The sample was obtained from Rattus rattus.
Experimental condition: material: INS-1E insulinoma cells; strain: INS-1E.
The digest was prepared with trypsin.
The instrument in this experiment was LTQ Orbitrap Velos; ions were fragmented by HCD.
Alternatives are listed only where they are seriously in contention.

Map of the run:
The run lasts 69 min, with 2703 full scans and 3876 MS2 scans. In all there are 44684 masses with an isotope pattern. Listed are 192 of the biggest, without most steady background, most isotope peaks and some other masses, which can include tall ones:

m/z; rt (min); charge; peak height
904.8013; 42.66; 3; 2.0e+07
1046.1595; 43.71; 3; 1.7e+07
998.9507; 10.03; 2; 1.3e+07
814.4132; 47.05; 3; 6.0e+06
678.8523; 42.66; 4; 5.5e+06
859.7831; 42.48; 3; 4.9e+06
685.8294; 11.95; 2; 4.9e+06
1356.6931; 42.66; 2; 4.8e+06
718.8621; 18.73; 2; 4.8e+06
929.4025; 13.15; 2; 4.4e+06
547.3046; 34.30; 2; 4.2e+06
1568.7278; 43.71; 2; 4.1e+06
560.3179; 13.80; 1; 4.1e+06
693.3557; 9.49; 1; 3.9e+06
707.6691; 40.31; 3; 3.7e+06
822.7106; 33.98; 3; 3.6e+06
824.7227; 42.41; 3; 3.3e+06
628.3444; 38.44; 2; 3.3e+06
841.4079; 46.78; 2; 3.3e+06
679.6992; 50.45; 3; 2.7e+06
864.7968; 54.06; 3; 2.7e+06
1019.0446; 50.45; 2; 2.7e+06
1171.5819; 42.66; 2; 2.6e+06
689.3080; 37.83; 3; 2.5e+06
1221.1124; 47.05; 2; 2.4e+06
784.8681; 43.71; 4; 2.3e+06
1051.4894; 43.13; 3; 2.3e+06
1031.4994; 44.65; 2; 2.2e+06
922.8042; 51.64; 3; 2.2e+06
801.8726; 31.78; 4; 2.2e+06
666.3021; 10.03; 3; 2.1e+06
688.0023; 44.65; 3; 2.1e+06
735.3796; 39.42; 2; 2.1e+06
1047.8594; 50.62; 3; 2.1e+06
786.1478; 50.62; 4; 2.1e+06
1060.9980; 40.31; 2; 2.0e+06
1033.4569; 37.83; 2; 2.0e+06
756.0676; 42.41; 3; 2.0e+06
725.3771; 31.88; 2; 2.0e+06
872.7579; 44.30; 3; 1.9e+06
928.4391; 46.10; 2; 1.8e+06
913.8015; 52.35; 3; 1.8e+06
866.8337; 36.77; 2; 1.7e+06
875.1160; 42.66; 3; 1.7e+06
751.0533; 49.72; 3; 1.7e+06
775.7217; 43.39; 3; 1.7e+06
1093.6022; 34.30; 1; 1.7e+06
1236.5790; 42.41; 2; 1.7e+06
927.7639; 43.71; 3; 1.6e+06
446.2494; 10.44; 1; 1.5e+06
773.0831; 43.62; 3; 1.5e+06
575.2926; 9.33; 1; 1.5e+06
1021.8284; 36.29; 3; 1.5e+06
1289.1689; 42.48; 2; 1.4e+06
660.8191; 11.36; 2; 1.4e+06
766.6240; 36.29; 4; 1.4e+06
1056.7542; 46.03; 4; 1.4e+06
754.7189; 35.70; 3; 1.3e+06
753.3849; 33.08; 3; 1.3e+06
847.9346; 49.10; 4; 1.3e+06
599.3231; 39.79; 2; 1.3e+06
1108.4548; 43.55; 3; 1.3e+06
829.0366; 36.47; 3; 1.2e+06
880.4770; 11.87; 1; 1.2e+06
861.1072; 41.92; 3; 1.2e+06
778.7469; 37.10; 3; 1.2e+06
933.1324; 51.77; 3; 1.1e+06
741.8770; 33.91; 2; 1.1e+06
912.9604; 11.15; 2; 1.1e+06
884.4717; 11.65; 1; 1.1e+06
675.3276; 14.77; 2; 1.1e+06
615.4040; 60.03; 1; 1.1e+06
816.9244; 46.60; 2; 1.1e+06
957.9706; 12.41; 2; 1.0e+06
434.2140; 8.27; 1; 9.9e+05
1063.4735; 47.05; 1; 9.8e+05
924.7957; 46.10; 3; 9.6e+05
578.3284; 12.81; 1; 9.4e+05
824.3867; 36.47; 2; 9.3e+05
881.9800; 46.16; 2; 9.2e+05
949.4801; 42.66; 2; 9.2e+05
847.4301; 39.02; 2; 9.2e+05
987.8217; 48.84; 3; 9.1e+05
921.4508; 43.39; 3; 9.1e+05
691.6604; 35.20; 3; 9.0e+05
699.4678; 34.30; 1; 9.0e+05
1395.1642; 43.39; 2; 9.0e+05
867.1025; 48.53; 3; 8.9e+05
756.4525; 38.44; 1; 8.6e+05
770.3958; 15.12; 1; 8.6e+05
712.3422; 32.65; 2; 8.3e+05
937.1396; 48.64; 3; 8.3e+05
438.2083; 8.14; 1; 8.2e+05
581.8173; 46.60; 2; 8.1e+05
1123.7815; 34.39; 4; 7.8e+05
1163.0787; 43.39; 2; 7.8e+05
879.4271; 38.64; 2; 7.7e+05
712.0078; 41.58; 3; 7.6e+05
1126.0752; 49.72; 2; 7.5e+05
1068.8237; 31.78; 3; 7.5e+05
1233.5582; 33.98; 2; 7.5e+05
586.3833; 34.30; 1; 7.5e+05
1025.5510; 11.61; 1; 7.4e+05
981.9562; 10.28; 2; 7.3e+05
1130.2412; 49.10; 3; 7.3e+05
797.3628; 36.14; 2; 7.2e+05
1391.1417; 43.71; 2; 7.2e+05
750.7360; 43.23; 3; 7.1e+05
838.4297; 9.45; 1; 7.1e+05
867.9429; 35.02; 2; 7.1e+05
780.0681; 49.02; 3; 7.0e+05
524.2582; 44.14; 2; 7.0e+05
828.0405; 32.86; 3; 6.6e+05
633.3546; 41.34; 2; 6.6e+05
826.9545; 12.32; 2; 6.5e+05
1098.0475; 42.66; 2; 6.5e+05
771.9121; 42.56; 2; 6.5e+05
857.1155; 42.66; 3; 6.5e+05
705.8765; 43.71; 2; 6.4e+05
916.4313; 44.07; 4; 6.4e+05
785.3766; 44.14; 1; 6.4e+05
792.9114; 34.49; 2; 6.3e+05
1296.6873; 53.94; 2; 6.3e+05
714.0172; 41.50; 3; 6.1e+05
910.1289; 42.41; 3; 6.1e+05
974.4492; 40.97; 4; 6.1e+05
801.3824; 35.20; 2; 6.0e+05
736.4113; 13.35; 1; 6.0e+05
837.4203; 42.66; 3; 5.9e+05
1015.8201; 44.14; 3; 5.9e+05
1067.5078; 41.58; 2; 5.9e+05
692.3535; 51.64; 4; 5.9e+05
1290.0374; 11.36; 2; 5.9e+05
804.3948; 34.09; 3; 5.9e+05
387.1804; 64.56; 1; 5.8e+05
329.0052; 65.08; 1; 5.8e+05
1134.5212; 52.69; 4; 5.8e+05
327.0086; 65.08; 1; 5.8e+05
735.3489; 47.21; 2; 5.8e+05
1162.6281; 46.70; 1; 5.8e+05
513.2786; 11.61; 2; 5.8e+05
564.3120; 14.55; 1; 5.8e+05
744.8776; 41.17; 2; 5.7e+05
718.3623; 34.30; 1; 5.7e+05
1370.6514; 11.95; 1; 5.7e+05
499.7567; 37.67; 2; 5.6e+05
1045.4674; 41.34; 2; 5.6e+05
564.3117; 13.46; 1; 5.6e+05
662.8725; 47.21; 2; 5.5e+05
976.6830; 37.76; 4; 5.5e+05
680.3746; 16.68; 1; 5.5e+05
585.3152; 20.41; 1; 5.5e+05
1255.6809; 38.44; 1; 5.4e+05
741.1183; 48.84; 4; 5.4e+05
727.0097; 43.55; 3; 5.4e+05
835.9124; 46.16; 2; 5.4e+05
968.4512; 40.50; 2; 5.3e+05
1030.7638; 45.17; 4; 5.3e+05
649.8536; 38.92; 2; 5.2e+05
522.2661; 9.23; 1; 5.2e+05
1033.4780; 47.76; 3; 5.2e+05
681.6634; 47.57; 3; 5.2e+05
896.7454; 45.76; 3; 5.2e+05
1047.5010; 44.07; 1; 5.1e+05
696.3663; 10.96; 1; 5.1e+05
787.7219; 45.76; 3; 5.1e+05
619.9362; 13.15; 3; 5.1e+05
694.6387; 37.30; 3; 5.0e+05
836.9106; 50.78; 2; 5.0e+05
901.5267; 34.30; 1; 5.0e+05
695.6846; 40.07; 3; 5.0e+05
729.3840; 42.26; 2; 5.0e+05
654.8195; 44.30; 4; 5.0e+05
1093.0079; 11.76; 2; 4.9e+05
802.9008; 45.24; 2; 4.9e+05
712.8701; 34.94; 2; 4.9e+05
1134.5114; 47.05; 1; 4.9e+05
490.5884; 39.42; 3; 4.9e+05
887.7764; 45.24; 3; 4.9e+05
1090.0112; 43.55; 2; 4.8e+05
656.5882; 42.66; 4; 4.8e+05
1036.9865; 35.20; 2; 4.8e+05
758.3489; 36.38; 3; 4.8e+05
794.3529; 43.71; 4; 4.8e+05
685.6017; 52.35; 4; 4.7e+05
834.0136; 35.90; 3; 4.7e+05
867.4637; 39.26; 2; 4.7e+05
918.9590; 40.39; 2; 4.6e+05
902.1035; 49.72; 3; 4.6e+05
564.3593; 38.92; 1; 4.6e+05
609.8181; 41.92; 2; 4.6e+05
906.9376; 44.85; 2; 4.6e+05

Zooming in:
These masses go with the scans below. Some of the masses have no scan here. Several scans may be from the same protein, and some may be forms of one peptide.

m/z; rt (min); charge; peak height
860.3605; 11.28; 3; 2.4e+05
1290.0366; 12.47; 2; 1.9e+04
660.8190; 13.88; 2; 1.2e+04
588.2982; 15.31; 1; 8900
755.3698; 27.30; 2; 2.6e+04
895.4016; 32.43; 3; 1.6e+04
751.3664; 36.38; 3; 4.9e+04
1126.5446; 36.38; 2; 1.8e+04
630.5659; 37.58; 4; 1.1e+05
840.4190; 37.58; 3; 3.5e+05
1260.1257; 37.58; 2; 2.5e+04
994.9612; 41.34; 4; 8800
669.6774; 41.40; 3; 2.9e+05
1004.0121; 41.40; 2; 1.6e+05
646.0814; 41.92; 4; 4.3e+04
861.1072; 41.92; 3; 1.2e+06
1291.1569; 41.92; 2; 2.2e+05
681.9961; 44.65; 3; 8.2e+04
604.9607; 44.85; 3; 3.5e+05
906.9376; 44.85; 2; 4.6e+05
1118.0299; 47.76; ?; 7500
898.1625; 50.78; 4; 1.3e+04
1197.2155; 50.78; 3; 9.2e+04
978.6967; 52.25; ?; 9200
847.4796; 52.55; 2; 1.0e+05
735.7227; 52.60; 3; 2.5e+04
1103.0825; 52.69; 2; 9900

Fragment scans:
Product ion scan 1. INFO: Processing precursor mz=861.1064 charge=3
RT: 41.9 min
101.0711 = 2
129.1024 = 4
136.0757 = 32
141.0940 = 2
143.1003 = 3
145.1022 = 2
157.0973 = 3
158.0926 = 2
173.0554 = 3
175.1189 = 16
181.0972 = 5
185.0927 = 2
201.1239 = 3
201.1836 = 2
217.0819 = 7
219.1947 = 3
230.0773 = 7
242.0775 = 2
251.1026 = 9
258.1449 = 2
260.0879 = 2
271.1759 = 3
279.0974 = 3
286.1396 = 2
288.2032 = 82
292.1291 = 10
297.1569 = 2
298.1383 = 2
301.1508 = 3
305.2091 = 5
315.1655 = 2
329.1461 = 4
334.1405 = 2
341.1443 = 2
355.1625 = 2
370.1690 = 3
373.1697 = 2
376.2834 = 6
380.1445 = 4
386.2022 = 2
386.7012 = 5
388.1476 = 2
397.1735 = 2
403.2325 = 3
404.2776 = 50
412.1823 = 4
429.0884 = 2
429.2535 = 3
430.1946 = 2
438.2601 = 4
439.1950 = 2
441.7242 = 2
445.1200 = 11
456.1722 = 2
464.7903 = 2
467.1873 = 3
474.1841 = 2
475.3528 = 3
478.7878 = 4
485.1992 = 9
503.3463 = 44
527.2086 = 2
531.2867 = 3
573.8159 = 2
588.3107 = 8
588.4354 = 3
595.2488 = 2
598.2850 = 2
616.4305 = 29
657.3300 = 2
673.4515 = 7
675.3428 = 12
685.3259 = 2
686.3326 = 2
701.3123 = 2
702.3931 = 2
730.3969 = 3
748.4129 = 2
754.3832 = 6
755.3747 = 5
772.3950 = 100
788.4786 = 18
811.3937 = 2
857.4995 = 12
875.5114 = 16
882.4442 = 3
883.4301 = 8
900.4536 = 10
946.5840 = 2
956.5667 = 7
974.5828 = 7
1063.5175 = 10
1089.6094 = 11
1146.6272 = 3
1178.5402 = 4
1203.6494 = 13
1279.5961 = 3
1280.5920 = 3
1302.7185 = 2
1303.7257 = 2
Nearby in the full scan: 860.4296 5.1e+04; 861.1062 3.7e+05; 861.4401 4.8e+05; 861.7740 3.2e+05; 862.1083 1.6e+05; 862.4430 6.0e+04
Peak labels:
101.0711 → imm(Q)
129.1024 → internal-GV-CO
136.0757 → imm(Y)
157.0973 → internal-GV
158.0926 → y1-NH3
173.0554 → internal-GD
175.1189 → y1
185.0927 → internal-PS
201.1239 → internal-VT
217.0819 → internal-TD
230.0773 → internal-DGG
242.0775 → internal-GDS-H2O
251.1026 → internal-DY-CO
258.1449 → internal-GVT
260.0879 → internal-GDS
271.1759 → y2-NH3
279.0974 → internal-DY
286.1396 → internal-LGD
288.2032 → y2
292.1291 → internal-YQ
305.2091 → intact tag
315.1655 → internal-GGVT
329.1461 → internal-VDGG
370.1690 → internal-QPSG
373.1697 → internal-LGDS
376.2834 → a1
380.1445 → internal-TDY
386.2022 → y3-NH3
386.7012 → y8²⁺
403.2325 → y3
404.2776 → b1
441.7242 → y9-H2O²⁺
475.3528 → a2
485.1992 → internal-PSGGAD
503.3463 → b2
531.2867 → y5
588.3107 → y6
588.4354 → a3
616.4305 → b3
657.3300 → y7-H2O
673.4515 → b4
675.3428 → y7
754.3832 → y8-H2O
755.3747 → y8-NH3
772.3950 → y8
788.4786 → b5
857.4995 → b6-H2O
875.5114 → b6
882.4442 → y9-H2O
883.4301 → y9-NH3
900.4536 → y9
946.5840 → a7
956.5667 → b7-H2O
974.5828 → b7
1063.5175 → y10
1089.6094 → b8
1146.6272 → b9
1178.5402 → y11
1203.6494 → b10
1279.5961 → y12
1280.5920 → y12 iso1
1302.7185 → b11
1303.7257 → b11 iso1
Likeliest peptide: [+304.2054]-VVLGDSVDGGVTDYQPSGGADIR
Probability correct: 0.99
Alternative assignments: none close
From: Guided entry of tail-anchored proteins factor CAMLG (Camlg, Q6DGG9, Rattus norvegicus)

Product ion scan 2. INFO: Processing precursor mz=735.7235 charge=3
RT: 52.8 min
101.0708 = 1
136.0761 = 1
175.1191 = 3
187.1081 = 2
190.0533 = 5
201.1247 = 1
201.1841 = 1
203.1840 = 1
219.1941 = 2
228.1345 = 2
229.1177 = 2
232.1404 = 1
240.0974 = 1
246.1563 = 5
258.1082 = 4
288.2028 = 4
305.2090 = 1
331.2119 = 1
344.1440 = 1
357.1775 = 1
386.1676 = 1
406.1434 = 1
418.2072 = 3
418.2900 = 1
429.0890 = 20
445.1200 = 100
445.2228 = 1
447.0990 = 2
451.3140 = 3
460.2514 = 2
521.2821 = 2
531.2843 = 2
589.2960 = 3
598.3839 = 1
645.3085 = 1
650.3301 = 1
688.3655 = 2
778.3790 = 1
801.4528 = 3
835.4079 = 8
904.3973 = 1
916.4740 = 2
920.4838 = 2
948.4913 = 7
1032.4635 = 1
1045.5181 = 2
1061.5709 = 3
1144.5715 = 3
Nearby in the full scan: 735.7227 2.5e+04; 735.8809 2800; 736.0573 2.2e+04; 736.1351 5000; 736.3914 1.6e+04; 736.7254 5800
Peak labels:
101.0708 → imm(Q)
175.1191 → y1
232.1404 → y2
305.2090 → intact tag
331.2119 → y3
344.1440 → internal-VED
460.2514 → y4
521.2821 → b2
589.2960 → y5
650.3301 → b3
688.3655 → y6
778.3790 → b4
801.4528 → y7
835.4079 → b5
916.4740 → y8
948.4913 → b6
1045.5181 → y9
1061.5709 → b7
1144.5715 → y10
Likeliest peptide: [+304.2054]-TDEQGLIVEDLVEEVGR
Probability correct: 0.99
Alternative assignments: none close
From: Ras GTPase-activating protein 1 (Rasa1, P50904, Rattus norvegicus)

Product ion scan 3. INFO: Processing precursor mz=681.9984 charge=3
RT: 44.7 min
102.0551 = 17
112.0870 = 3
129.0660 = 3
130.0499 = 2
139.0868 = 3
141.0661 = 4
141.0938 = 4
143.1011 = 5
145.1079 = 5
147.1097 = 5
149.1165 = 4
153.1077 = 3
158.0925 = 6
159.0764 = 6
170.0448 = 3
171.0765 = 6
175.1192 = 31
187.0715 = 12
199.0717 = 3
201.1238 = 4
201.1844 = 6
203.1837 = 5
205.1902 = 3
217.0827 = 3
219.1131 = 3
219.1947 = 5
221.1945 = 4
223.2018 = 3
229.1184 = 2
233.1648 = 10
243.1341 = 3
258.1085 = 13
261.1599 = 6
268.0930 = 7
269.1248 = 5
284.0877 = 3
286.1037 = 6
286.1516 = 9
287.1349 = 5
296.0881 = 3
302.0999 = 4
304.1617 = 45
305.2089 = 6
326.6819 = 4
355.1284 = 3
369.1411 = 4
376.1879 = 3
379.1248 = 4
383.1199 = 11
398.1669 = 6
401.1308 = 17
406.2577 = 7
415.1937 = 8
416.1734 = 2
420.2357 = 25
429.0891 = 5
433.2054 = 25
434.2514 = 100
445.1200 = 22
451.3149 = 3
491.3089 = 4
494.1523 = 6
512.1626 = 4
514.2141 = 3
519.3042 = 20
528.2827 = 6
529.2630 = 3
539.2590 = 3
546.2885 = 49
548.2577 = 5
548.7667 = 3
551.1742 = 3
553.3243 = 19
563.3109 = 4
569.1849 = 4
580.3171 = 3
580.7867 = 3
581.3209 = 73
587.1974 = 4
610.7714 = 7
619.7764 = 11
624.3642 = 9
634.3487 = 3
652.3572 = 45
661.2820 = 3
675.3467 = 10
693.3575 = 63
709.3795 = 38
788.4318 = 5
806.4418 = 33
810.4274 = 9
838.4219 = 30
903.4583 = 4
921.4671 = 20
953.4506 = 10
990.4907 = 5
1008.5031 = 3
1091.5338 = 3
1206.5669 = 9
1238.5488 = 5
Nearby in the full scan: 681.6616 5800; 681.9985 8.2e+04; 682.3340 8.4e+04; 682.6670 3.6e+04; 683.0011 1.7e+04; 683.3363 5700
Peak labels:
102.0551 → imm(E)
112.0870 → imm(R-NH3)
129.0660 → internal-AG
158.0925 → y1-NH3
159.0764 → internal-GE-CO
171.0765 → internal-T[-18.0106]S
175.1192 → y1
187.0715 → internal-GE
199.0717 → internal-DT[-18.0106]
201.1238 → internal-DL-CO
219.1131 → internal-FA
229.1184 → internal-DL
233.1648 → internal-LF-CO
243.1341 → internal-LE
258.1085 → internal-AGE
261.1599 → internal-LF
268.0930 → internal-DT[-18.0106]S-H2O
284.0877 → internal-GED-H2O
286.1037 → internal-DT[-18.0106]S
286.1516 → y2-H2O
287.1349 → y2-NH3
302.0999 → internal-GED
304.1617 → y2
305.2089 → intact tag
376.1879 → internal-DLF
401.1308 → internal-DT[-18.0106]SD
406.2577 → a1
415.1937 → y3-H2O
416.1734 → y3-NH3
433.2054 → y3
434.2514 → b1
528.2827 → y4-H2O
529.2630 → y4-NH3
546.2885 → y4
553.3243 → a2
563.3109 → b2-H2O
581.3209 → b2
624.3642 → a3
634.3487 → b3-H2O
652.3572 → b3
675.3467 → y5-H2O
693.3575 → y5
709.3795 → b4
788.4318 → y6-H2O
806.4418 → y6
810.4274 → a5
838.4219 → b5
903.4583 → y7-H2O
921.4671 → y7
953.4506 → b6
990.4907 → y8-H2O
1008.5031 → y8
1091.5338 → y9
1206.5669 → y10
1238.5488 → b9
Likeliest peptide: [+304.2054]-EFAGEDT[-18.0106]SDLFLEER
Probability correct: 0.60
Alternative assignments: [+304.2054]-EFAGEDTS[-18.0106]DLFLEER 0.25
From: Exportin-1 (Xpo1, Q80U96, Rattus norvegicus)

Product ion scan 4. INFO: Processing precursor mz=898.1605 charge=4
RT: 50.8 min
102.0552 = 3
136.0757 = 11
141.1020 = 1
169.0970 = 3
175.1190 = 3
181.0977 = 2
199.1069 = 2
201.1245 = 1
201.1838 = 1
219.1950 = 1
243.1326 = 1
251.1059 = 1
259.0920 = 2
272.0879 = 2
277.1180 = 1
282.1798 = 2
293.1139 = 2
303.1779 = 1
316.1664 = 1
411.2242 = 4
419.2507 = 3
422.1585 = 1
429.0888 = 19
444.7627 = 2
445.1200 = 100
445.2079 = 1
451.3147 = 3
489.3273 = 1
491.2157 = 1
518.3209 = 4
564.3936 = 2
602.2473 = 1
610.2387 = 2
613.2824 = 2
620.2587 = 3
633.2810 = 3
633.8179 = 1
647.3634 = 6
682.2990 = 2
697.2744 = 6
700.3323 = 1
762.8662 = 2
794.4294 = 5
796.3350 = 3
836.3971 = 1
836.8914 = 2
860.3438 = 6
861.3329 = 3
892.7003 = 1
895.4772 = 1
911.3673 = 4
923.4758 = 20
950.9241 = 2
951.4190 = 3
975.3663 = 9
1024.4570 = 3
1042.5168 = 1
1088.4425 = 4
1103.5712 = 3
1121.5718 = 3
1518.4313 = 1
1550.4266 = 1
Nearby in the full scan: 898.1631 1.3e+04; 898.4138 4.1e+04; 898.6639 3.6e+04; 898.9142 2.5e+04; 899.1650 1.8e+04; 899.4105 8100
Peak labels:
102.0552 → imm(E)
136.0757 → imm(Y)
175.1190 → y1
282.1798 → internal-PAL
303.1779 → y2
316.1664 → internal-FPA
411.2242 → internal-PALE
419.2507 → b1
422.1585 → y6-NH3²⁺
445.2079 → internal-EFPA
491.2157 → internal-EPTY
518.3209 → b2
610.2387 → y4
613.2824 → internal-PALESD
620.2587 → internal-PTYEE
633.2810 → y5-CH4SO
647.3634 → b3
697.2744 → y5
794.4294 → b4
796.3350 → y6-CH4SO
860.3438 → y6
861.3329 → y6 iso1
895.4772 → a5
911.3673 → y7-CH4SO
923.4758 → b5
950.9241 → y16²⁺
951.4190 → y16²⁺ iso1
975.3663 → y7
1024.4570 → y17²⁺
1088.4425 → y8
1103.5712 → b7-H2O
1121.5718 → b7
Likeliest peptide: [+304.2054]-NVEFEPTYEEFPALESDSLLDYSC[+57.0215]M[+15.9949]QR
Probability correct: 0.99
Alternative assignments: none close
From: V-type proton ATPase subunit a (Atp6v0a2, Q2I6B1, Rattus norvegicus)

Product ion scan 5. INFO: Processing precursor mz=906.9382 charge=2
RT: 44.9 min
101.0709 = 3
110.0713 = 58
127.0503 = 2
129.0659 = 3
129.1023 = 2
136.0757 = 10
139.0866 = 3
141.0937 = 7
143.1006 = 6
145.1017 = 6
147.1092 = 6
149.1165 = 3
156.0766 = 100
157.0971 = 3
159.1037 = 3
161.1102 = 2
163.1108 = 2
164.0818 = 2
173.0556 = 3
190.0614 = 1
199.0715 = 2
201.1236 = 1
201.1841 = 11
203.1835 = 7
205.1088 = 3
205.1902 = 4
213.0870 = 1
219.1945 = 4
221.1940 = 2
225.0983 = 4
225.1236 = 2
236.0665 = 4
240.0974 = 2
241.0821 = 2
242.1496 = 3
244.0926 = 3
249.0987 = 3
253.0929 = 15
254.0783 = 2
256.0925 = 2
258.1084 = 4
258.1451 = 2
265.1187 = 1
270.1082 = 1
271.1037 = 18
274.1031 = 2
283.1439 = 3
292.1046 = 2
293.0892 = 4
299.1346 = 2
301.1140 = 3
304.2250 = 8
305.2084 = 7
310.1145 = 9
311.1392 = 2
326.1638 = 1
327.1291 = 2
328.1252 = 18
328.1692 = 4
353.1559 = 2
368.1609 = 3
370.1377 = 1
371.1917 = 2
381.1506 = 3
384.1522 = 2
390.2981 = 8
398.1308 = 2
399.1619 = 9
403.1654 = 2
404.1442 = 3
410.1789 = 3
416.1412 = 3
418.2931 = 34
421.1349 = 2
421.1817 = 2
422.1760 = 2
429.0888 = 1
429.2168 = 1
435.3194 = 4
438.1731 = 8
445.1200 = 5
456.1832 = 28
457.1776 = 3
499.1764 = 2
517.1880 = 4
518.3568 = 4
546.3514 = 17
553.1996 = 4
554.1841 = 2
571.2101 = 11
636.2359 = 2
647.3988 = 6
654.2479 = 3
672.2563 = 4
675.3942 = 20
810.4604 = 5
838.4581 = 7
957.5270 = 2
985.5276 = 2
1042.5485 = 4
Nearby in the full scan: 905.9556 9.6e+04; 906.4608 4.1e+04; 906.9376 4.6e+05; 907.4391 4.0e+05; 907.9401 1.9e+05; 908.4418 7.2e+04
Peak labels:
101.0709 → imm(Q)
110.0713 → imm(H)
129.0659 → internal-GA
129.1023 → internal-GV-CO
136.0757 → imm(Y)
156.0766 → y1
157.0971 → internal-GV
173.0556 → internal-DG
201.1236 → internal-VT
240.0974 → internal-QE-H2O
244.0926 → internal-DGA
253.0929 → y2-H2O
256.0925 → internal-TDG-H2O
258.1084 → internal-QE
258.1451 → internal-GVT
271.1037 → y2
274.1031 → internal-TDG
283.1439 → internal-YF-CO
301.1140 → internal-DGAG
305.2084 → intact tag
310.1145 → y3-H2O
311.1392 → internal-YF
328.1252 → y3
368.1609 → internal-YFG
381.1506 → y4-H2O
390.2981 → a1
399.1619 → y4
418.2931 → b1
438.1731 → y5-H2O
456.1832 → y5
518.3568 → a2
546.3514 → b2
553.1996 → y6-H2O
571.2101 → y6
647.3988 → a3
654.2479 → y7-H2O
672.2563 → y7
675.3942 → b3
810.4604 → a4
838.4581 → b4
957.5270 → a5
985.5276 → b5
1042.5485 → b6
Likeliest peptide: [+304.2054]-LQEYFGVTDGAGDH
Probability correct: 0.99
Alternative assignments: none close
From: Inosine triphosphate pyrophosphatase (Itpa, D3ZW55, Rattus norvegicus)

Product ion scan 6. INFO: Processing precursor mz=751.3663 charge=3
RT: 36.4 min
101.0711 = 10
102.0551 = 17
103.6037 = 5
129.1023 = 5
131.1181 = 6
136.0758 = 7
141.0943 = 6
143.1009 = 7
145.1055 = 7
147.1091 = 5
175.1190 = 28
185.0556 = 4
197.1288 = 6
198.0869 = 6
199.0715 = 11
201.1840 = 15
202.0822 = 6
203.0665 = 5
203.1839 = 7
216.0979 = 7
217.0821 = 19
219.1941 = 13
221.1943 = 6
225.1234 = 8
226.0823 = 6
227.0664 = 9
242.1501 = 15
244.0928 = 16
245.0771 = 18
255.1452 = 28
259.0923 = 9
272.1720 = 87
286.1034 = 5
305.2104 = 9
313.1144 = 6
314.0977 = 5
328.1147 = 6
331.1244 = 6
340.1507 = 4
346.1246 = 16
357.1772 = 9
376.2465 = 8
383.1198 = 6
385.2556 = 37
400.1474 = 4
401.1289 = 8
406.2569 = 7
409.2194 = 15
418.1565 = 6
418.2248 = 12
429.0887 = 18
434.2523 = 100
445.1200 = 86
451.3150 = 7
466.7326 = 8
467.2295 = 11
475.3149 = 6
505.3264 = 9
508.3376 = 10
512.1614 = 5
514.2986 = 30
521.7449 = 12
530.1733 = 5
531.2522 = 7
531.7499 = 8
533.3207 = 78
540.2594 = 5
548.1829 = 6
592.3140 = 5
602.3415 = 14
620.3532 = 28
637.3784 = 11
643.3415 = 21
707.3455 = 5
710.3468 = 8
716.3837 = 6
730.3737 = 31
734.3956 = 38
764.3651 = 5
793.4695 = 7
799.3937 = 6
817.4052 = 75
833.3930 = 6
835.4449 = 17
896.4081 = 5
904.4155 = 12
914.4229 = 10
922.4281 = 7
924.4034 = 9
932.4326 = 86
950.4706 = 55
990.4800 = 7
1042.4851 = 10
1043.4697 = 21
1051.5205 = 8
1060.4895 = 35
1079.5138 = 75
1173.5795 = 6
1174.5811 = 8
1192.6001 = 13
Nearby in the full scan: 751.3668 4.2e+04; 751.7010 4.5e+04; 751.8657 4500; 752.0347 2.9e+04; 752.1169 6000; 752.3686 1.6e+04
Peak labels:
101.0711 → imm(Q)
102.0551 → imm(E)
175.1190 → y1
185.0556 → internal-DS-H2O
198.0869 → internal-NT-H2O
199.0715 → internal-TD-H2O
202.0822 → internal-SN
203.0665 → internal-DS
216.0979 → internal-NT
217.0821 → internal-TD
227.0664 → internal-DE-H2O
242.1501 → internal-LQ
244.0928 → internal-QD
245.0771 → internal-DE
255.1452 → y2-NH3
259.0923 → internal-EE
272.1720 → y2
305.2104 → intact tag
313.1144 → internal-NTD-H2O
328.1147 → internal-TDE-H2O
331.1244 → internal-NTD
346.1246 → internal-TDE
357.1772 → y6-NH3²⁺
385.2556 → y3
406.2569 → a1
418.1565 → internal-SNTD
434.2523 → b1
505.3264 → a2
514.2986 → y4
521.7449 → y9-H2O²⁺
533.3207 → b2
602.3415 → b3-H2O
620.3532 → b3
643.3415 → y5
716.3837 → b4-H2O
730.3737 → y6
734.3956 → b4
799.3937 → y7-H2O
817.4052 → y7
835.4449 → b5
914.4229 → y8-H2O
932.4326 → y8
950.4706 → b6
1042.4851 → y9-H2O
1043.4697 → y9-NH3
1051.5205 → a7
1060.4895 → y9
1079.5138 → b7
1173.5795 → y10
1174.5811 → b8-H2O
1192.6001 → b8
Likeliest peptide: [+304.2054]-EVSNTDELQDSSEELPR
Probability correct: 0.99
Alternative assignments: none close
From: Nibrin (Nbn, Q9JIL9, Rattus norvegicus)

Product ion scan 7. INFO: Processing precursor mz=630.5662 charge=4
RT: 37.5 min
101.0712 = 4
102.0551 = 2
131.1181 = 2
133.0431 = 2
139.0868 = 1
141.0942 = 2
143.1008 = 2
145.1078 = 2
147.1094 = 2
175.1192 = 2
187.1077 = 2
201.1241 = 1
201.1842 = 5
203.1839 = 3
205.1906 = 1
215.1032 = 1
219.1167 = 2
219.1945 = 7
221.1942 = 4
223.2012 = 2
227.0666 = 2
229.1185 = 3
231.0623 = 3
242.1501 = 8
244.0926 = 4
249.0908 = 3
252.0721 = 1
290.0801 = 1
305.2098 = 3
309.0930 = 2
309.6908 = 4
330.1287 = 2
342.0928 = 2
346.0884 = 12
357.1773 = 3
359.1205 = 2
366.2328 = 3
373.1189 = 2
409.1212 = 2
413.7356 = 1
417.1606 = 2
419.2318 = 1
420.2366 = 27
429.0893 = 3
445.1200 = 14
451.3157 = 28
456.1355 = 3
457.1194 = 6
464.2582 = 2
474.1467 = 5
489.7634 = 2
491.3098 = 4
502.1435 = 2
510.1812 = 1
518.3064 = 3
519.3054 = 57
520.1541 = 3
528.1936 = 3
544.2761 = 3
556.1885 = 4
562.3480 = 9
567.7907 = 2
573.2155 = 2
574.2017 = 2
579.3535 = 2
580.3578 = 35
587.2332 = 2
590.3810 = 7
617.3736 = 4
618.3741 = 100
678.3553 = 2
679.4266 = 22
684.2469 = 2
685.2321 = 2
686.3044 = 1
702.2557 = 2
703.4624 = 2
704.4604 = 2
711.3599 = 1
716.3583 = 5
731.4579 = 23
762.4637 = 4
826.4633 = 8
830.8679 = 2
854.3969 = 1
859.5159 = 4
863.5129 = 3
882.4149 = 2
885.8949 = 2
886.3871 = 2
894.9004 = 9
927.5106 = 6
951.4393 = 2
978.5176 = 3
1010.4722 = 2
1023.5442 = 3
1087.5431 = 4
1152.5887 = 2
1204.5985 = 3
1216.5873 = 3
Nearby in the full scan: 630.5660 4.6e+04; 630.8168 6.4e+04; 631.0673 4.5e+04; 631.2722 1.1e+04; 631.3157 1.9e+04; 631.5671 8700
Peak labels:
101.0712 → imm(Q)
102.0551 → imm(E)
133.0431 → imm(C(cam))
187.1077 → internal-DV-CO
201.1241 → internal-VE-CO
215.1032 → internal-DV
229.1185 → internal-VE
231.0623 → internal-DD
242.1501 → internal-IQ
244.0926 → internal-QD
249.0908 → internal-TM[+15.9949]
290.0801 → internal-EC[+57.0215]
305.2098 → intact tag
330.1287 → internal-DDV
346.0884 → internal-DDD
357.1773 → internal-IQD
359.1205 → internal-QDD
409.1212 → internal-C[+57.0215]TM[+15.9949]
413.7356 → y4²⁺
420.2366 → b1
451.3157 → y1
464.2582 → y5²⁺
474.1467 → internal-QDDD
491.3098 → a2
519.3054 → b2
544.2761 → y6²⁺
562.3480 → y2-H2O
580.3578 → y2
590.3810 → a3
618.3741 → b3
679.4266 → y3
703.4624 → a4
731.4579 → b4
762.4637 → y4-CH4SO
826.4633 → y4
830.8679 → y11²⁺
859.5159 → b5
863.5129 → y5-CH4SO
885.8949 → y12-H2O²⁺
886.3871 → y12-NH3²⁺
894.9004 → y12²⁺
927.5106 → y5
951.4393 → y13²⁺
1023.5442 → y6-CH4SO
1087.5431 → y6
1152.5887 → y7-CH4SO
1204.5985 → b8
1216.5873 → y7
Likeliest peptide: [+304.2054]-DVVIQDDDVEC[+57.0215]TM[+15.9949]VEK[+304.2054]
Probability correct: 0.99
Alternative assignments: none close
From: Protein kinase C alpha type (Prkca, P05696, Rattus norvegicus) (or a close relative)

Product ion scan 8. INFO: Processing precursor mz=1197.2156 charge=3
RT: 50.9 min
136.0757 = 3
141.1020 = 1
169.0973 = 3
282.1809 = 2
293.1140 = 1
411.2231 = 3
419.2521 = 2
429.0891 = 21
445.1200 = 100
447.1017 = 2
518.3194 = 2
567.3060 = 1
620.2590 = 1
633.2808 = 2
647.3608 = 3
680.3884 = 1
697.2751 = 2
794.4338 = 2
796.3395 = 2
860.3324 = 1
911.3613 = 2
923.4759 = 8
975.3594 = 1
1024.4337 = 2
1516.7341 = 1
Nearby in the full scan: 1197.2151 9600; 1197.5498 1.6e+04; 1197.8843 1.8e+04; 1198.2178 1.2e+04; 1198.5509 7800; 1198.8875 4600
The same neutral mass as scan 4, at another charge and at about the same time. The peaks in common include scan 4's b1, b2, b3, b4, b5, y5, y6 and y7.
Peak labels:
136.0757 → imm(Y)
419.2521 → b1
518.3194 → b2
633.2808 → y5-CH4SO
647.3608 → b3
697.2751 → y5
794.4338 → b4
796.3395 → y6-CH4SO
860.3324 → y6
911.3613 → y7-CH4SO
923.4759 → b5
975.3594 → y7
1024.4337 → y8-CH4SO
Likeliest peptide: [+304.2054]-NVEFEPTYEEFPALESDSLLDYSC[+57.0215]M[+15.9949]QR
Probability correct: 0.90
Alternative assignments: none close
From: V-type proton ATPase subunit a (Atp6v0a2, Q2I6B1, Rattus norvegicus)

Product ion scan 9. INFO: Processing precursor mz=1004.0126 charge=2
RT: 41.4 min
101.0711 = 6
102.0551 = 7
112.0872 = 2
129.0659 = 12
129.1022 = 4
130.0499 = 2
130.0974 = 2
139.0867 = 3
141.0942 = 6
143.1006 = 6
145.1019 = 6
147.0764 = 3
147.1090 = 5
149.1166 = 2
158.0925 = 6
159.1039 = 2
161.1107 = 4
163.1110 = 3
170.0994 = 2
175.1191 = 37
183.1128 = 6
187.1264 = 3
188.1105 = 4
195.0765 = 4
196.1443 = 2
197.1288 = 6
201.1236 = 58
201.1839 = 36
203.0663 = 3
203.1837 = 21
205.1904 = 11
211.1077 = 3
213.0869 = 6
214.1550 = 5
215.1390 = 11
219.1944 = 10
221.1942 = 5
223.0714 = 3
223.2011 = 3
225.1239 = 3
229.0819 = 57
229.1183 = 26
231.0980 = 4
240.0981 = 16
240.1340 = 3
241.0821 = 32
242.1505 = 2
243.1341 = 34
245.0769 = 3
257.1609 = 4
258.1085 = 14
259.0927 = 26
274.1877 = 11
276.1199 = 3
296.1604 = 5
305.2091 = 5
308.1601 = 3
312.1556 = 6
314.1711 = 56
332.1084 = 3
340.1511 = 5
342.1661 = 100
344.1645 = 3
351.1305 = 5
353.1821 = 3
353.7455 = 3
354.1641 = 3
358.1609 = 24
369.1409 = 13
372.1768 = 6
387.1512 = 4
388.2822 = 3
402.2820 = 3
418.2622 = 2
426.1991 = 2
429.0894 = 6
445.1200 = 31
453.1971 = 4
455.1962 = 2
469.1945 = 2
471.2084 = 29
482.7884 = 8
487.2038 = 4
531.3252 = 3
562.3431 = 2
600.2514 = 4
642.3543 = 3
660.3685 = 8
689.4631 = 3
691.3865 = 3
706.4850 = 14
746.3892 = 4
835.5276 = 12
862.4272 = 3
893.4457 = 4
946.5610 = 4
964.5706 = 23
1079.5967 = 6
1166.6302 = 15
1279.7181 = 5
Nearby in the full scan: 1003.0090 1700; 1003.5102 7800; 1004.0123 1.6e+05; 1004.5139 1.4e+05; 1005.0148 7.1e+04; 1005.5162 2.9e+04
Peak labels:
101.0711 → imm(Q)
102.0551 → imm(E)
112.0872 → imm(R-NH3)
158.0925 → y1-NH3
175.1191 → y1
229.0819 → b2
257.1609 → y2-NH3
274.1877 → y2
305.2091 → intact tag
314.1711 → a3
332.1084 → internal-SDE
340.1511 → internal-DLE-H2O
342.1661 → b3
354.1641 → internal-LEE-H2O
358.1609 → internal-DLE
369.1409 → internal-EEQ-H2O
372.1768 → internal-LEE
387.1512 → internal-EEQ
453.1971 → b4-H2O
471.2084 → b4
487.2038 → internal-DLEE
600.2514 → b5
689.4631 → y3-NH3
691.3865 → internal-EEK[+304.2054]
706.4850 → y3
835.5276 → y4
946.5610 → y5-H2O
964.5706 → y5
1079.5967 → y6
1166.6302 → y7
1279.7181 → y8
Likeliest peptide: [+42.0106]-ADLEEQLSDEEK[+304.2054]VR
Probability correct: 0.99
Alternative assignments: none close
From: F-actin-capping protein subunit alpha-2 (Capza2, Q3T1K5, Rattus norvegicus)

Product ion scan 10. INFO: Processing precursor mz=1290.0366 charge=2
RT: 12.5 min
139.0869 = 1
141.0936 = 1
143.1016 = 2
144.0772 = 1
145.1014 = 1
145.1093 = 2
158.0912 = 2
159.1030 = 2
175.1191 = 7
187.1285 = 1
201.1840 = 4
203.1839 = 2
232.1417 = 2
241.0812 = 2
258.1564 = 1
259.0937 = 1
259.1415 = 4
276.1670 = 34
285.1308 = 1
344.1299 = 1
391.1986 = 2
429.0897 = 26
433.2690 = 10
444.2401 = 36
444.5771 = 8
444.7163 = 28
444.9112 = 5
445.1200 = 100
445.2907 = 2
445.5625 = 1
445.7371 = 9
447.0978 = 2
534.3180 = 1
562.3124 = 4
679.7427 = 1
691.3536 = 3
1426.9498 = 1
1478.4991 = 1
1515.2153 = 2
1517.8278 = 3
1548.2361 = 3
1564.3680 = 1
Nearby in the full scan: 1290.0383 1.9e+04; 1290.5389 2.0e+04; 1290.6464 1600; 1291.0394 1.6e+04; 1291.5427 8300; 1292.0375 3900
Peak labels:
158.0912 → y1-NH3
175.1191 → y1
258.1564 → y2-H2O
259.1415 → y2-NH3
276.1670 → y2
391.1986 → y3
433.2690 → b1
534.3180 → a2
562.3124 → b2
691.3536 → b3
Likeliest peptide: [+304.2054]-QEEM[+15.9949]NSQQEEEEM[+15.9949]ETDTR
Probability correct: 0.90
Alternative assignments: none close
From: Splicing factor 3b, subunit 2 (Predicted), isoform CRA_a (Sf3b2, A6HZ38, Rattus norvegicus)

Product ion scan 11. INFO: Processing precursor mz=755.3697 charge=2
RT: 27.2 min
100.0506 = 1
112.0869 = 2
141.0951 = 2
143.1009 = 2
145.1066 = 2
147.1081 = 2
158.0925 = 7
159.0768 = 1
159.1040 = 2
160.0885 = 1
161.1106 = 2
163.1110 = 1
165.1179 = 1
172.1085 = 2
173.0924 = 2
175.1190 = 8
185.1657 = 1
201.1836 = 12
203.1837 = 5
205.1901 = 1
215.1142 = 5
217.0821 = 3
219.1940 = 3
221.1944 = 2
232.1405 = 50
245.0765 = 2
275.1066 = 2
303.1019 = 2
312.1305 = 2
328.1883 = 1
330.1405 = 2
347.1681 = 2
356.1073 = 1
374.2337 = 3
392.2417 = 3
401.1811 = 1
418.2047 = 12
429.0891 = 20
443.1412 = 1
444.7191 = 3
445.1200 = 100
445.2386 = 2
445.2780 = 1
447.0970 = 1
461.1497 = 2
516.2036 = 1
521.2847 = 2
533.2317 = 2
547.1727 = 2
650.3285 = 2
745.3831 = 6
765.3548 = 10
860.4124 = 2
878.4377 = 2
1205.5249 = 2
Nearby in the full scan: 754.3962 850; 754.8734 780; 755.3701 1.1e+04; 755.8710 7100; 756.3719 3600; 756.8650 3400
Peak labels:
112.0869 → imm(R-NH3)
158.0925 → y1-NH3
175.1190 → y1
215.1142 → y2-NH3
232.1405 → y2
328.1883 → internal-DLV
330.1405 → y3-NH3
347.1681 → y3
392.2417 → b1
401.1811 → y4-NH3
418.2047 → y4
516.2036 → y5-NH3
521.2847 → b2
533.2317 → y5
650.3285 → b3
745.3831 → y7
765.3548 → b4
860.4124 → y8
878.4377 → b5
Likeliest peptide: [+304.2054]-SEEDLVDADGR
Probability correct: 0.99
Alternative assignments: none close
From: Myelin regulatory factor (Myrf, A0A8I6AIU7, Rattus norvegicus)

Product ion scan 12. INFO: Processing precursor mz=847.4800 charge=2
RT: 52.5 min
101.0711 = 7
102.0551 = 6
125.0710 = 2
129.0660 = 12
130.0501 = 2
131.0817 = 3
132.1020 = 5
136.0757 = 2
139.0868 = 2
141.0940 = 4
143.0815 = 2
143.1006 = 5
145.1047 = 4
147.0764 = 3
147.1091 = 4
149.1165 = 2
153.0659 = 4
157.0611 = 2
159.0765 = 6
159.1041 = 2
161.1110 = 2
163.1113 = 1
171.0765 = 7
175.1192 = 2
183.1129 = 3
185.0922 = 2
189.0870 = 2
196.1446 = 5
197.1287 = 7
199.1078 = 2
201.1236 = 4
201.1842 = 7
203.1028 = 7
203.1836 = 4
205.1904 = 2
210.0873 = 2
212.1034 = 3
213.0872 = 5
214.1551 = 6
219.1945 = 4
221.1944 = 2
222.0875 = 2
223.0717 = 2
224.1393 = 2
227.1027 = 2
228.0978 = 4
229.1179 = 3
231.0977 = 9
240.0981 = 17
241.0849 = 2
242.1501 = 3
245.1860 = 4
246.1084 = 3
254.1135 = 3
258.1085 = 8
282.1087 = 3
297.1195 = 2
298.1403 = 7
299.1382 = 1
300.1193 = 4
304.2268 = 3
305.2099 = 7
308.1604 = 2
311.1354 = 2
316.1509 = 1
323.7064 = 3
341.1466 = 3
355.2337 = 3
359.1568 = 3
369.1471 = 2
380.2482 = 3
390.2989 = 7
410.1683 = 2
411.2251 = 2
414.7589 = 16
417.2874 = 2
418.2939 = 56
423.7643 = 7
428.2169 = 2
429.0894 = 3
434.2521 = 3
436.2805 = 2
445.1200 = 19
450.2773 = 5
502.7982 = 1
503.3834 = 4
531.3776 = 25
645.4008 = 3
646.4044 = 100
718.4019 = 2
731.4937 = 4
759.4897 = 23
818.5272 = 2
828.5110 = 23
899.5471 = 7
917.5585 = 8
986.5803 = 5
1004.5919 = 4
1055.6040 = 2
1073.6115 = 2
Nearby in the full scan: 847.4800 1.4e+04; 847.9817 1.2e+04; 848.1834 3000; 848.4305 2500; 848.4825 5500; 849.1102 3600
Peak labels:
101.0711 → imm(Q)
102.0551 → imm(E)
131.0817 → internal-SA-CO
132.1020 → y1
159.0765 → internal-SA
171.0765 → internal-ST-H2O
183.1129 → internal-IS-H2O
189.0870 → internal-ST
201.1236 → internal-IS
203.1028 → internal-TE-CO
213.0872 → internal-TE-H2O
214.1551 → internal-QI-CO
228.0978 → internal-SAS-H2O
229.1179 → internal-LD
231.0977 → internal-TE
240.0981 → internal-EQ-H2O
242.1501 → internal-QI
245.1860 → y2
246.1084 → internal-SAS
258.1085 → internal-EQ
298.1403 → internal-DIS-H2O
299.1382 → internal-DIS-H2O iso1
305.2099 → intact tag
316.1509 → internal-DIS
341.1466 → internal-TEQ-H2O
355.2337 → y3-H2O
359.1568 → internal-TEQ
390.2989 → a1
418.2939 → b1
503.3834 → a2
531.3776 → b2
646.4044 → b3
731.4937 → a4
759.4897 → b4
828.5110 → b5-H2O
899.5471 → b6-H2O
917.5585 → b6
986.5803 → b7-H2O
1004.5919 → b7
1073.6115 → b8-H2O
Likeliest peptide: [+304.2054]-LLDISASSTEQIL
Probability correct: 0.99
Alternative assignments: none close
From: Mitochondrial import inner membrane translocase subunit TIM44 (Timm44, O35094, Rattus norvegicus)

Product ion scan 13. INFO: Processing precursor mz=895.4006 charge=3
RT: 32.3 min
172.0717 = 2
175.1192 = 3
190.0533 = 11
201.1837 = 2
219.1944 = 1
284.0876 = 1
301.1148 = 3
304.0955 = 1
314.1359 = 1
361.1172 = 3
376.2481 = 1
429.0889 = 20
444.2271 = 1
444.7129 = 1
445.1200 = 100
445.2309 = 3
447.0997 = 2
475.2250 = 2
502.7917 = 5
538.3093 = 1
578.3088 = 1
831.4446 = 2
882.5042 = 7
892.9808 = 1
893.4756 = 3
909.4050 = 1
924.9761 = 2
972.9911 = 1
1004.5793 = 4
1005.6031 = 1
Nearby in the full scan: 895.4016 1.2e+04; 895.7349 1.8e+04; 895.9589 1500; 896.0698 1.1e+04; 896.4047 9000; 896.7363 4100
Peak labels:
175.1192 → y1
190.0533 → b1
304.0955 → b2
361.1172 → b3
475.2250 → y4
502.7917 → y6²⁺
538.3093 → y7²⁺
892.9808 → y14-CH4SO²⁺
924.9761 → y14²⁺
1004.5793 → y6
Likeliest peptide: [+42.0106]-M[+15.9949]NGEADC[+57.0215]PTDLEM[+15.9949]AAPK[+304.2054]GQDR
Probability correct: 0.90
Alternative assignments: none close
From: Nucleolar transcription factor 1 (Ubtf, P25977, Rattus norvegicus)

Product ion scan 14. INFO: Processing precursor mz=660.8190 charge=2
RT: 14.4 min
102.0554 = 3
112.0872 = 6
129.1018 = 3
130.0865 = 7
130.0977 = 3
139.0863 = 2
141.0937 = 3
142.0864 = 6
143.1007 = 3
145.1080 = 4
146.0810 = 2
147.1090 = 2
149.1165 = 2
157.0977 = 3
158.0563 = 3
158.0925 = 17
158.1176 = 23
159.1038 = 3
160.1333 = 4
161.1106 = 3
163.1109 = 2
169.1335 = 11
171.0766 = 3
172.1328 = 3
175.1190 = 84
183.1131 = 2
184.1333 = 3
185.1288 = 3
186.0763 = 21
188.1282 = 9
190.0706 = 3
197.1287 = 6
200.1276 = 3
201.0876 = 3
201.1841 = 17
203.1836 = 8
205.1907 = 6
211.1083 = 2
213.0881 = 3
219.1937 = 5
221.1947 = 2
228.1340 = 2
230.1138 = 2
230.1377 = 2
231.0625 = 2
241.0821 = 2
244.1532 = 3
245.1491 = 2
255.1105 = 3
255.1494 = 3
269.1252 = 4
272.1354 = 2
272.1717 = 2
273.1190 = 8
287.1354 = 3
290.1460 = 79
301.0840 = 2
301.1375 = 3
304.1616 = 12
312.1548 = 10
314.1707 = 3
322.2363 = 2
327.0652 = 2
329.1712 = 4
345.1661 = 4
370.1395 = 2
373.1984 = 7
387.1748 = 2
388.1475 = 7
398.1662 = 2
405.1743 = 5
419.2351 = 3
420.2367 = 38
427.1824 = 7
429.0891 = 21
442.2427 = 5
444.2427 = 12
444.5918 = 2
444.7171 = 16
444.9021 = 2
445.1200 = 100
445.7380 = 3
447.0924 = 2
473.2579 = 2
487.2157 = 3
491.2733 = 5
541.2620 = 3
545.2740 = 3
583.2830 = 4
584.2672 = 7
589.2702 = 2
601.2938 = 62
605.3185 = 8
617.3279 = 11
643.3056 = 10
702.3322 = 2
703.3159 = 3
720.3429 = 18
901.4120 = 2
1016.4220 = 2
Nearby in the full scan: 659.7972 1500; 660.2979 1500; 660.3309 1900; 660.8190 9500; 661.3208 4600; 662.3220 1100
Peak labels:
112.0872 → imm(R-NH3)
158.0925 → y1-NH3
169.1335 → internal-PV-CO
175.1190 → y1
197.1287 → internal-PV
213.0881 → internal-DP
231.0625 → internal-DD
272.1354 → y2-H2O
273.1190 → y2-NH3
290.1460 → y2
312.1548 → internal-DPV
388.1475 → y3-NH3
398.1662 → internal-ANDP
405.1743 → y3
420.2367 → b1
427.1824 → internal-DPVD
473.2579 → b2-H2O
487.2157 → y4-NH3
491.2733 → b2
583.2830 → y5-H2O
584.2672 → y5-NH3
601.2938 → y5
605.3185 → b3
702.3322 → b4-H2O
703.3159 → b4-NH3
720.3429 → b4
901.4120 → y8
Likeliest peptide: [+304.2054]-DANDPVDDR
Probability correct: 0.99
Alternative assignments: none close
From: Pre-mRNA-processing factor 6 (Prpf6, A1A5S1, Rattus norvegicus)

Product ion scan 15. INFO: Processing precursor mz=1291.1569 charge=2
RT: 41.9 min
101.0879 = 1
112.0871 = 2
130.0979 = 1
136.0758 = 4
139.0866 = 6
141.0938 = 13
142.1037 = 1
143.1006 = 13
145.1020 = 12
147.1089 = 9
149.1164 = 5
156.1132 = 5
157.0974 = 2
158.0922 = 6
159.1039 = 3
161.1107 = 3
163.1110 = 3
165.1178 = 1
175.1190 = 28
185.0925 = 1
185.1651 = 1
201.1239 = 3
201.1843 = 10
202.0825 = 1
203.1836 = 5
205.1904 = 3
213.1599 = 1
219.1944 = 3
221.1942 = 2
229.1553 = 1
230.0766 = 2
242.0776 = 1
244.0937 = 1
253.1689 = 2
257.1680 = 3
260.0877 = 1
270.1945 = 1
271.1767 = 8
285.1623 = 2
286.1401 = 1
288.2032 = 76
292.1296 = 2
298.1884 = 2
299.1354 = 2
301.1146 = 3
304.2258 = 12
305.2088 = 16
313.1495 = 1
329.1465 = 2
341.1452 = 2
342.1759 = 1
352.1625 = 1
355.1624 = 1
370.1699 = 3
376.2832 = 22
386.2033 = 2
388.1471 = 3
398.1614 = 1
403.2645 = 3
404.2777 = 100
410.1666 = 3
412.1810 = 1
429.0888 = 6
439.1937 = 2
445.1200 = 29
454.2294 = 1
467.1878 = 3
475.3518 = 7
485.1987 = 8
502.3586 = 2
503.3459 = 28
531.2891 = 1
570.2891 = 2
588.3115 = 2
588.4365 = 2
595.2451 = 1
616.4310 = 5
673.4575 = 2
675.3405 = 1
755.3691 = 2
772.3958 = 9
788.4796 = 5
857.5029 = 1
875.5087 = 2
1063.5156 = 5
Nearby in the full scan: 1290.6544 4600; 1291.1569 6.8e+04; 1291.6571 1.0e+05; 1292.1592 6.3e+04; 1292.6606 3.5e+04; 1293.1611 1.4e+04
Same neutral mass as scan 1, at another charge and at about the same time. The peaks in common include scan 1's b6, y1, y2, y5, y6, y7, y8 and y10.
Peak labels:
112.0871 → imm(R-NH3)
136.0758 → imm(Y)
157.0974 → internal-GV
158.0922 → y1-NH3
175.1190 → y1
185.0925 → internal-PS
185.1651 → internal-VL-CO
201.1239 → internal-VT
202.0825 → internal-SGG
213.1599 → internal-VL
230.0766 → internal-DGG
242.0776 → internal-GDS-H2O
244.0937 → internal-GAD
260.0877 → internal-GDS
270.1945 → y2-H2O
271.1767 → y2-NH3
286.1401 → internal-LGD
288.2032 → y2
292.1296 → internal-YQ
299.1354 → internal-PSGG
301.1146 → internal-GGAD
305.2088 → intact tag
313.1495 → internal-QPS
329.1465 → internal-VDGG
370.1699 → internal-QPSG
376.2832 → a1
386.2033 → y3-NH3
404.2777 → b1
475.3518 → a2
485.1987 → internal-PSGGAD
503.3459 → b2
531.2891 → y5
588.3115 → y6
588.4365 → a3
616.4310 → b3
673.4575 → b4
675.3405 → y7
755.3691 → y8-NH3
772.3958 → y8
788.4796 → b5
857.5029 → b6-H2O
875.5087 → b6
1063.5156 → y10
Likeliest peptide: [+304.2054]-VVLGDSVDGGVTDYQPSGGADIR
Probability correct: 0.99
Alternative assignments: none close
From: Guided entry of tail-anchored proteins factor CAMLG (Camlg, Q6DGG9, Rattus norvegicus)

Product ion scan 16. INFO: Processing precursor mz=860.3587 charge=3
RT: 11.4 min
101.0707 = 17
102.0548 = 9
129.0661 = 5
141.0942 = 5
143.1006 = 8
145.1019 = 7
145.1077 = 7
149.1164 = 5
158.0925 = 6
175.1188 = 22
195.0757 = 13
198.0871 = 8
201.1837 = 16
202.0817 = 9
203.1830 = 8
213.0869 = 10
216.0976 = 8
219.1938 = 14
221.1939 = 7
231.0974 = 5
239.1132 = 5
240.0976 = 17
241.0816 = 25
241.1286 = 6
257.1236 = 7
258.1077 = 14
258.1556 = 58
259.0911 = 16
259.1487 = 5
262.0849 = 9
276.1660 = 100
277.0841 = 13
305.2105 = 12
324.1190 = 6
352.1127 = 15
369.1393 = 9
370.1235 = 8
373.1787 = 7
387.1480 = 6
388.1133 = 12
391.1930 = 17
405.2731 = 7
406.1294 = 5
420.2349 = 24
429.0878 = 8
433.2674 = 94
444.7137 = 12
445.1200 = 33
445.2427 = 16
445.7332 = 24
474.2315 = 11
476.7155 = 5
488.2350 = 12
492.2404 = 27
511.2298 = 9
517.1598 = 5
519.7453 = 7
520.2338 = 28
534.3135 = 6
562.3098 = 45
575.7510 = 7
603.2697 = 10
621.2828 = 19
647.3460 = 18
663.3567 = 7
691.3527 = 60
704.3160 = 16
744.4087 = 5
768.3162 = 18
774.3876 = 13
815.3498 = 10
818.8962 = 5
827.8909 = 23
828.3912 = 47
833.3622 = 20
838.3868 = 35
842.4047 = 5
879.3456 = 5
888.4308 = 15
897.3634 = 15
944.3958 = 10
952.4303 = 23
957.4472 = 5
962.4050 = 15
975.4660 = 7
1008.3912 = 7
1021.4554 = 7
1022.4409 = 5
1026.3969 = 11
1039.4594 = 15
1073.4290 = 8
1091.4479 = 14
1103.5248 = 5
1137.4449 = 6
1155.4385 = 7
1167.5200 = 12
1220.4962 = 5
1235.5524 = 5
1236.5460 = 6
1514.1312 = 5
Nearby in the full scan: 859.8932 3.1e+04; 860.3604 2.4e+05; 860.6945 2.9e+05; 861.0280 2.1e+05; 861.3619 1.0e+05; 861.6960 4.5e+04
The same neutral mass as scan 10, in a different charge state. Recurring here: scan 10's b1, b2, b3, y1, y2 and y3.
Peak labels:
101.0707 → imm(Q)
102.0548 → imm(E)
158.0925 → y1-NH3
175.1188 → y1
198.0871 → internal-SQ-H2O
202.0817 → internal-NS
213.0869 → internal-ET-H2O
216.0976 → internal-SQ
231.0974 → internal-ET
240.0976 → internal-QE-H2O
241.0816 → internal-EE-H2O
257.1236 → internal-QQ
258.1077 → internal-QE
258.1556 → y2-H2O
259.0911 → internal-EE
262.0849 → internal-M[+15.9949]N
276.1660 → y2
277.0841 → internal-EM[+15.9949]
305.2105 → intact tag
369.1393 → internal-QEE-H2O
373.1787 → y3-H2O
387.1480 → internal-QEE
388.1133 → internal-EEM[+15.9949]-H2O
391.1930 → y3
405.2731 → a1
406.1294 → internal-EEM[+15.9949]
433.2674 → b1
474.2315 → y4-H2O
492.2404 → y4
534.3135 → a2
562.3098 → b2
603.2697 → y5-H2O
621.2828 → y5
663.3567 → a3
691.3527 → b3
704.3160 → y6-CH4SO
768.3162 → y6
774.3876 → b4-CH4SO
833.3622 → y7-CH4SO
838.3868 → b4
879.3456 → y7-H2O
888.4308 → b5-CH4SO
897.3634 → y7
952.4303 → b5
962.4050 → y8-CH4SO
975.4660 → b6-CH4SO
1008.3912 → y8-H2O
1021.4554 → b6-H2O
1022.4409 → b6-NH3
1026.3969 → y8
1039.4594 → b6
1091.4479 → y9-CH4SO
1103.5248 → b7-CH4SO
1137.4449 → y9-H2O
1155.4385 → y9
1167.5200 → b7
1220.4962 → y10-CH4SO
Likeliest peptide: [+304.2054]-QEEM[+15.9949]NSQQEEEEM[+15.9949]ETDTR
Probability correct: 0.99
Alternative assignments: none close
From: Splicing factor 3b, subunit 2 (Predicted), isoform CRA_a (Sf3b2, A6HZ38, Rattus norvegicus)

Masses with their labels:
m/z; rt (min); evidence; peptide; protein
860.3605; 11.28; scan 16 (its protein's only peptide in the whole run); [+304.2054]-QEEM[+15.9949]NSQQEEEEM[+15.9949]ETDTR; Sf3b2 (rests on one peptide)
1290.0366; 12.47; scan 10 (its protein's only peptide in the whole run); [+304.2054]-QEEM[+15.9949]NSQQEEEEM[+15.9949]ETDTR; Sf3b2 (rests on one peptide)
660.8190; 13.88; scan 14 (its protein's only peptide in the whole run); [+304.2054]-DANDPVDDR; Prpf6 (rests on one peptide)
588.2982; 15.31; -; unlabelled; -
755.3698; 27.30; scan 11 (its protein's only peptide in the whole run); [+304.2054]-SEEDLVDADGR; Myrf (rests on one peptide)
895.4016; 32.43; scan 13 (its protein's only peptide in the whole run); [+42.0106]-M[+15.9949]NGEADC[+57.0215]PTDLEM[+15.9949]AAPK[+304.2054]GQDR; Ubtf (rests on one peptide)
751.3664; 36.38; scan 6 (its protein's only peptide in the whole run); [+304.2054]-EVSNTDELQDSSEELPR; Nbn (rests on one peptide)
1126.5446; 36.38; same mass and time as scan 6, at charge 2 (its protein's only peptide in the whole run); [+304.2054]-EVSNTDELQDSSEELPR; Nbn (rests on one peptide)
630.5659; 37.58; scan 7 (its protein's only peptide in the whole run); [+304.2054]-DVVIQDDDVEC[+57.0215]TM[+15.9949]VEK[+304.2054]; Prkca (or a close relative) (rests on one peptide)
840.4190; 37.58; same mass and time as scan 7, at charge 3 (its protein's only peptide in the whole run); [+304.2054]-DVVIQDDDVEC[+57.0215]TM[+15.9949]VEK[+304.2054]; Prkca (or a close relative) (rests on one peptide)
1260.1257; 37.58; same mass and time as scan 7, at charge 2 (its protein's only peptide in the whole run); [+304.2054]-DVVIQDDDVEC[+57.0215]TM[+15.9949]VEK[+304.2054]; Prkca (or a close relative) (rests on one peptide)
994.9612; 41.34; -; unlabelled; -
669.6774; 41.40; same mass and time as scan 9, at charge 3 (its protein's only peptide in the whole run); [+42.0106]-ADLEEQLSDEEK[+304.2054]VR; Capza2 (rests on one peptide)
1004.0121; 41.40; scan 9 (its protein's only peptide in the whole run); [+42.0106]-ADLEEQLSDEEK[+304.2054]VR; Capza2 (rests on one peptide)
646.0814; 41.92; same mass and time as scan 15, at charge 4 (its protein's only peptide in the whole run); [+304.2054]-VVLGDSVDGGVTDYQPSGGADIR; Camlg (rests on one peptide)
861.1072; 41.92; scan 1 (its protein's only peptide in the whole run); [+304.2054]-VVLGDSVDGGVTDYQPSGGADIR; Camlg (rests on one peptide)
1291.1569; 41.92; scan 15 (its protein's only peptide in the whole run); [+304.2054]-VVLGDSVDGGVTDYQPSGGADIR; Camlg (rests on one peptide)
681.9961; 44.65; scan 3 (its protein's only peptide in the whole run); [+304.2054]-EFAGEDT[-18.0106]SDLFLEER (site uncertain); Xpo1 (rests on one peptide)
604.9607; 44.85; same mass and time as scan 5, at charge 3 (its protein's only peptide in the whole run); [+304.2054]-LQEYFGVTDGAGDH; Itpa (rests on one peptide)
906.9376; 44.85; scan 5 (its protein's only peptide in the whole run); [+304.2054]-LQEYFGVTDGAGDH; Itpa (rests on one peptide)
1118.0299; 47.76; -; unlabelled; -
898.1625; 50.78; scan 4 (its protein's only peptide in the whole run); [+304.2054]-NVEFEPTYEEFPALESDSLLDYSC[+57.0215]M[+15.9949]QR; Atp6v0a2 (rests on one peptide)
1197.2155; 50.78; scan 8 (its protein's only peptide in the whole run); [+304.2054]-NVEFEPTYEEFPALESDSLLDYSC[+57.0215]M[+15.9949]QR; Atp6v0a2 (rests on one peptide)
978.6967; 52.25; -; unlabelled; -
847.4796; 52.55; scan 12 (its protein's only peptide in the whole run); [+304.2054]-LLDISASSTEQIL; Timm44 (rests on one peptide)
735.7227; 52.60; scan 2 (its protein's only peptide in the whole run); [+304.2054]-TDEQGLIVEDLVEEVGR; Rasa1 (rests on one peptide)
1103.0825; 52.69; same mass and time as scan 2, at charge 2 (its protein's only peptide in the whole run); [+304.2054]-TDEQGLIVEDLVEEVGR; Rasa1 (rests on one peptide)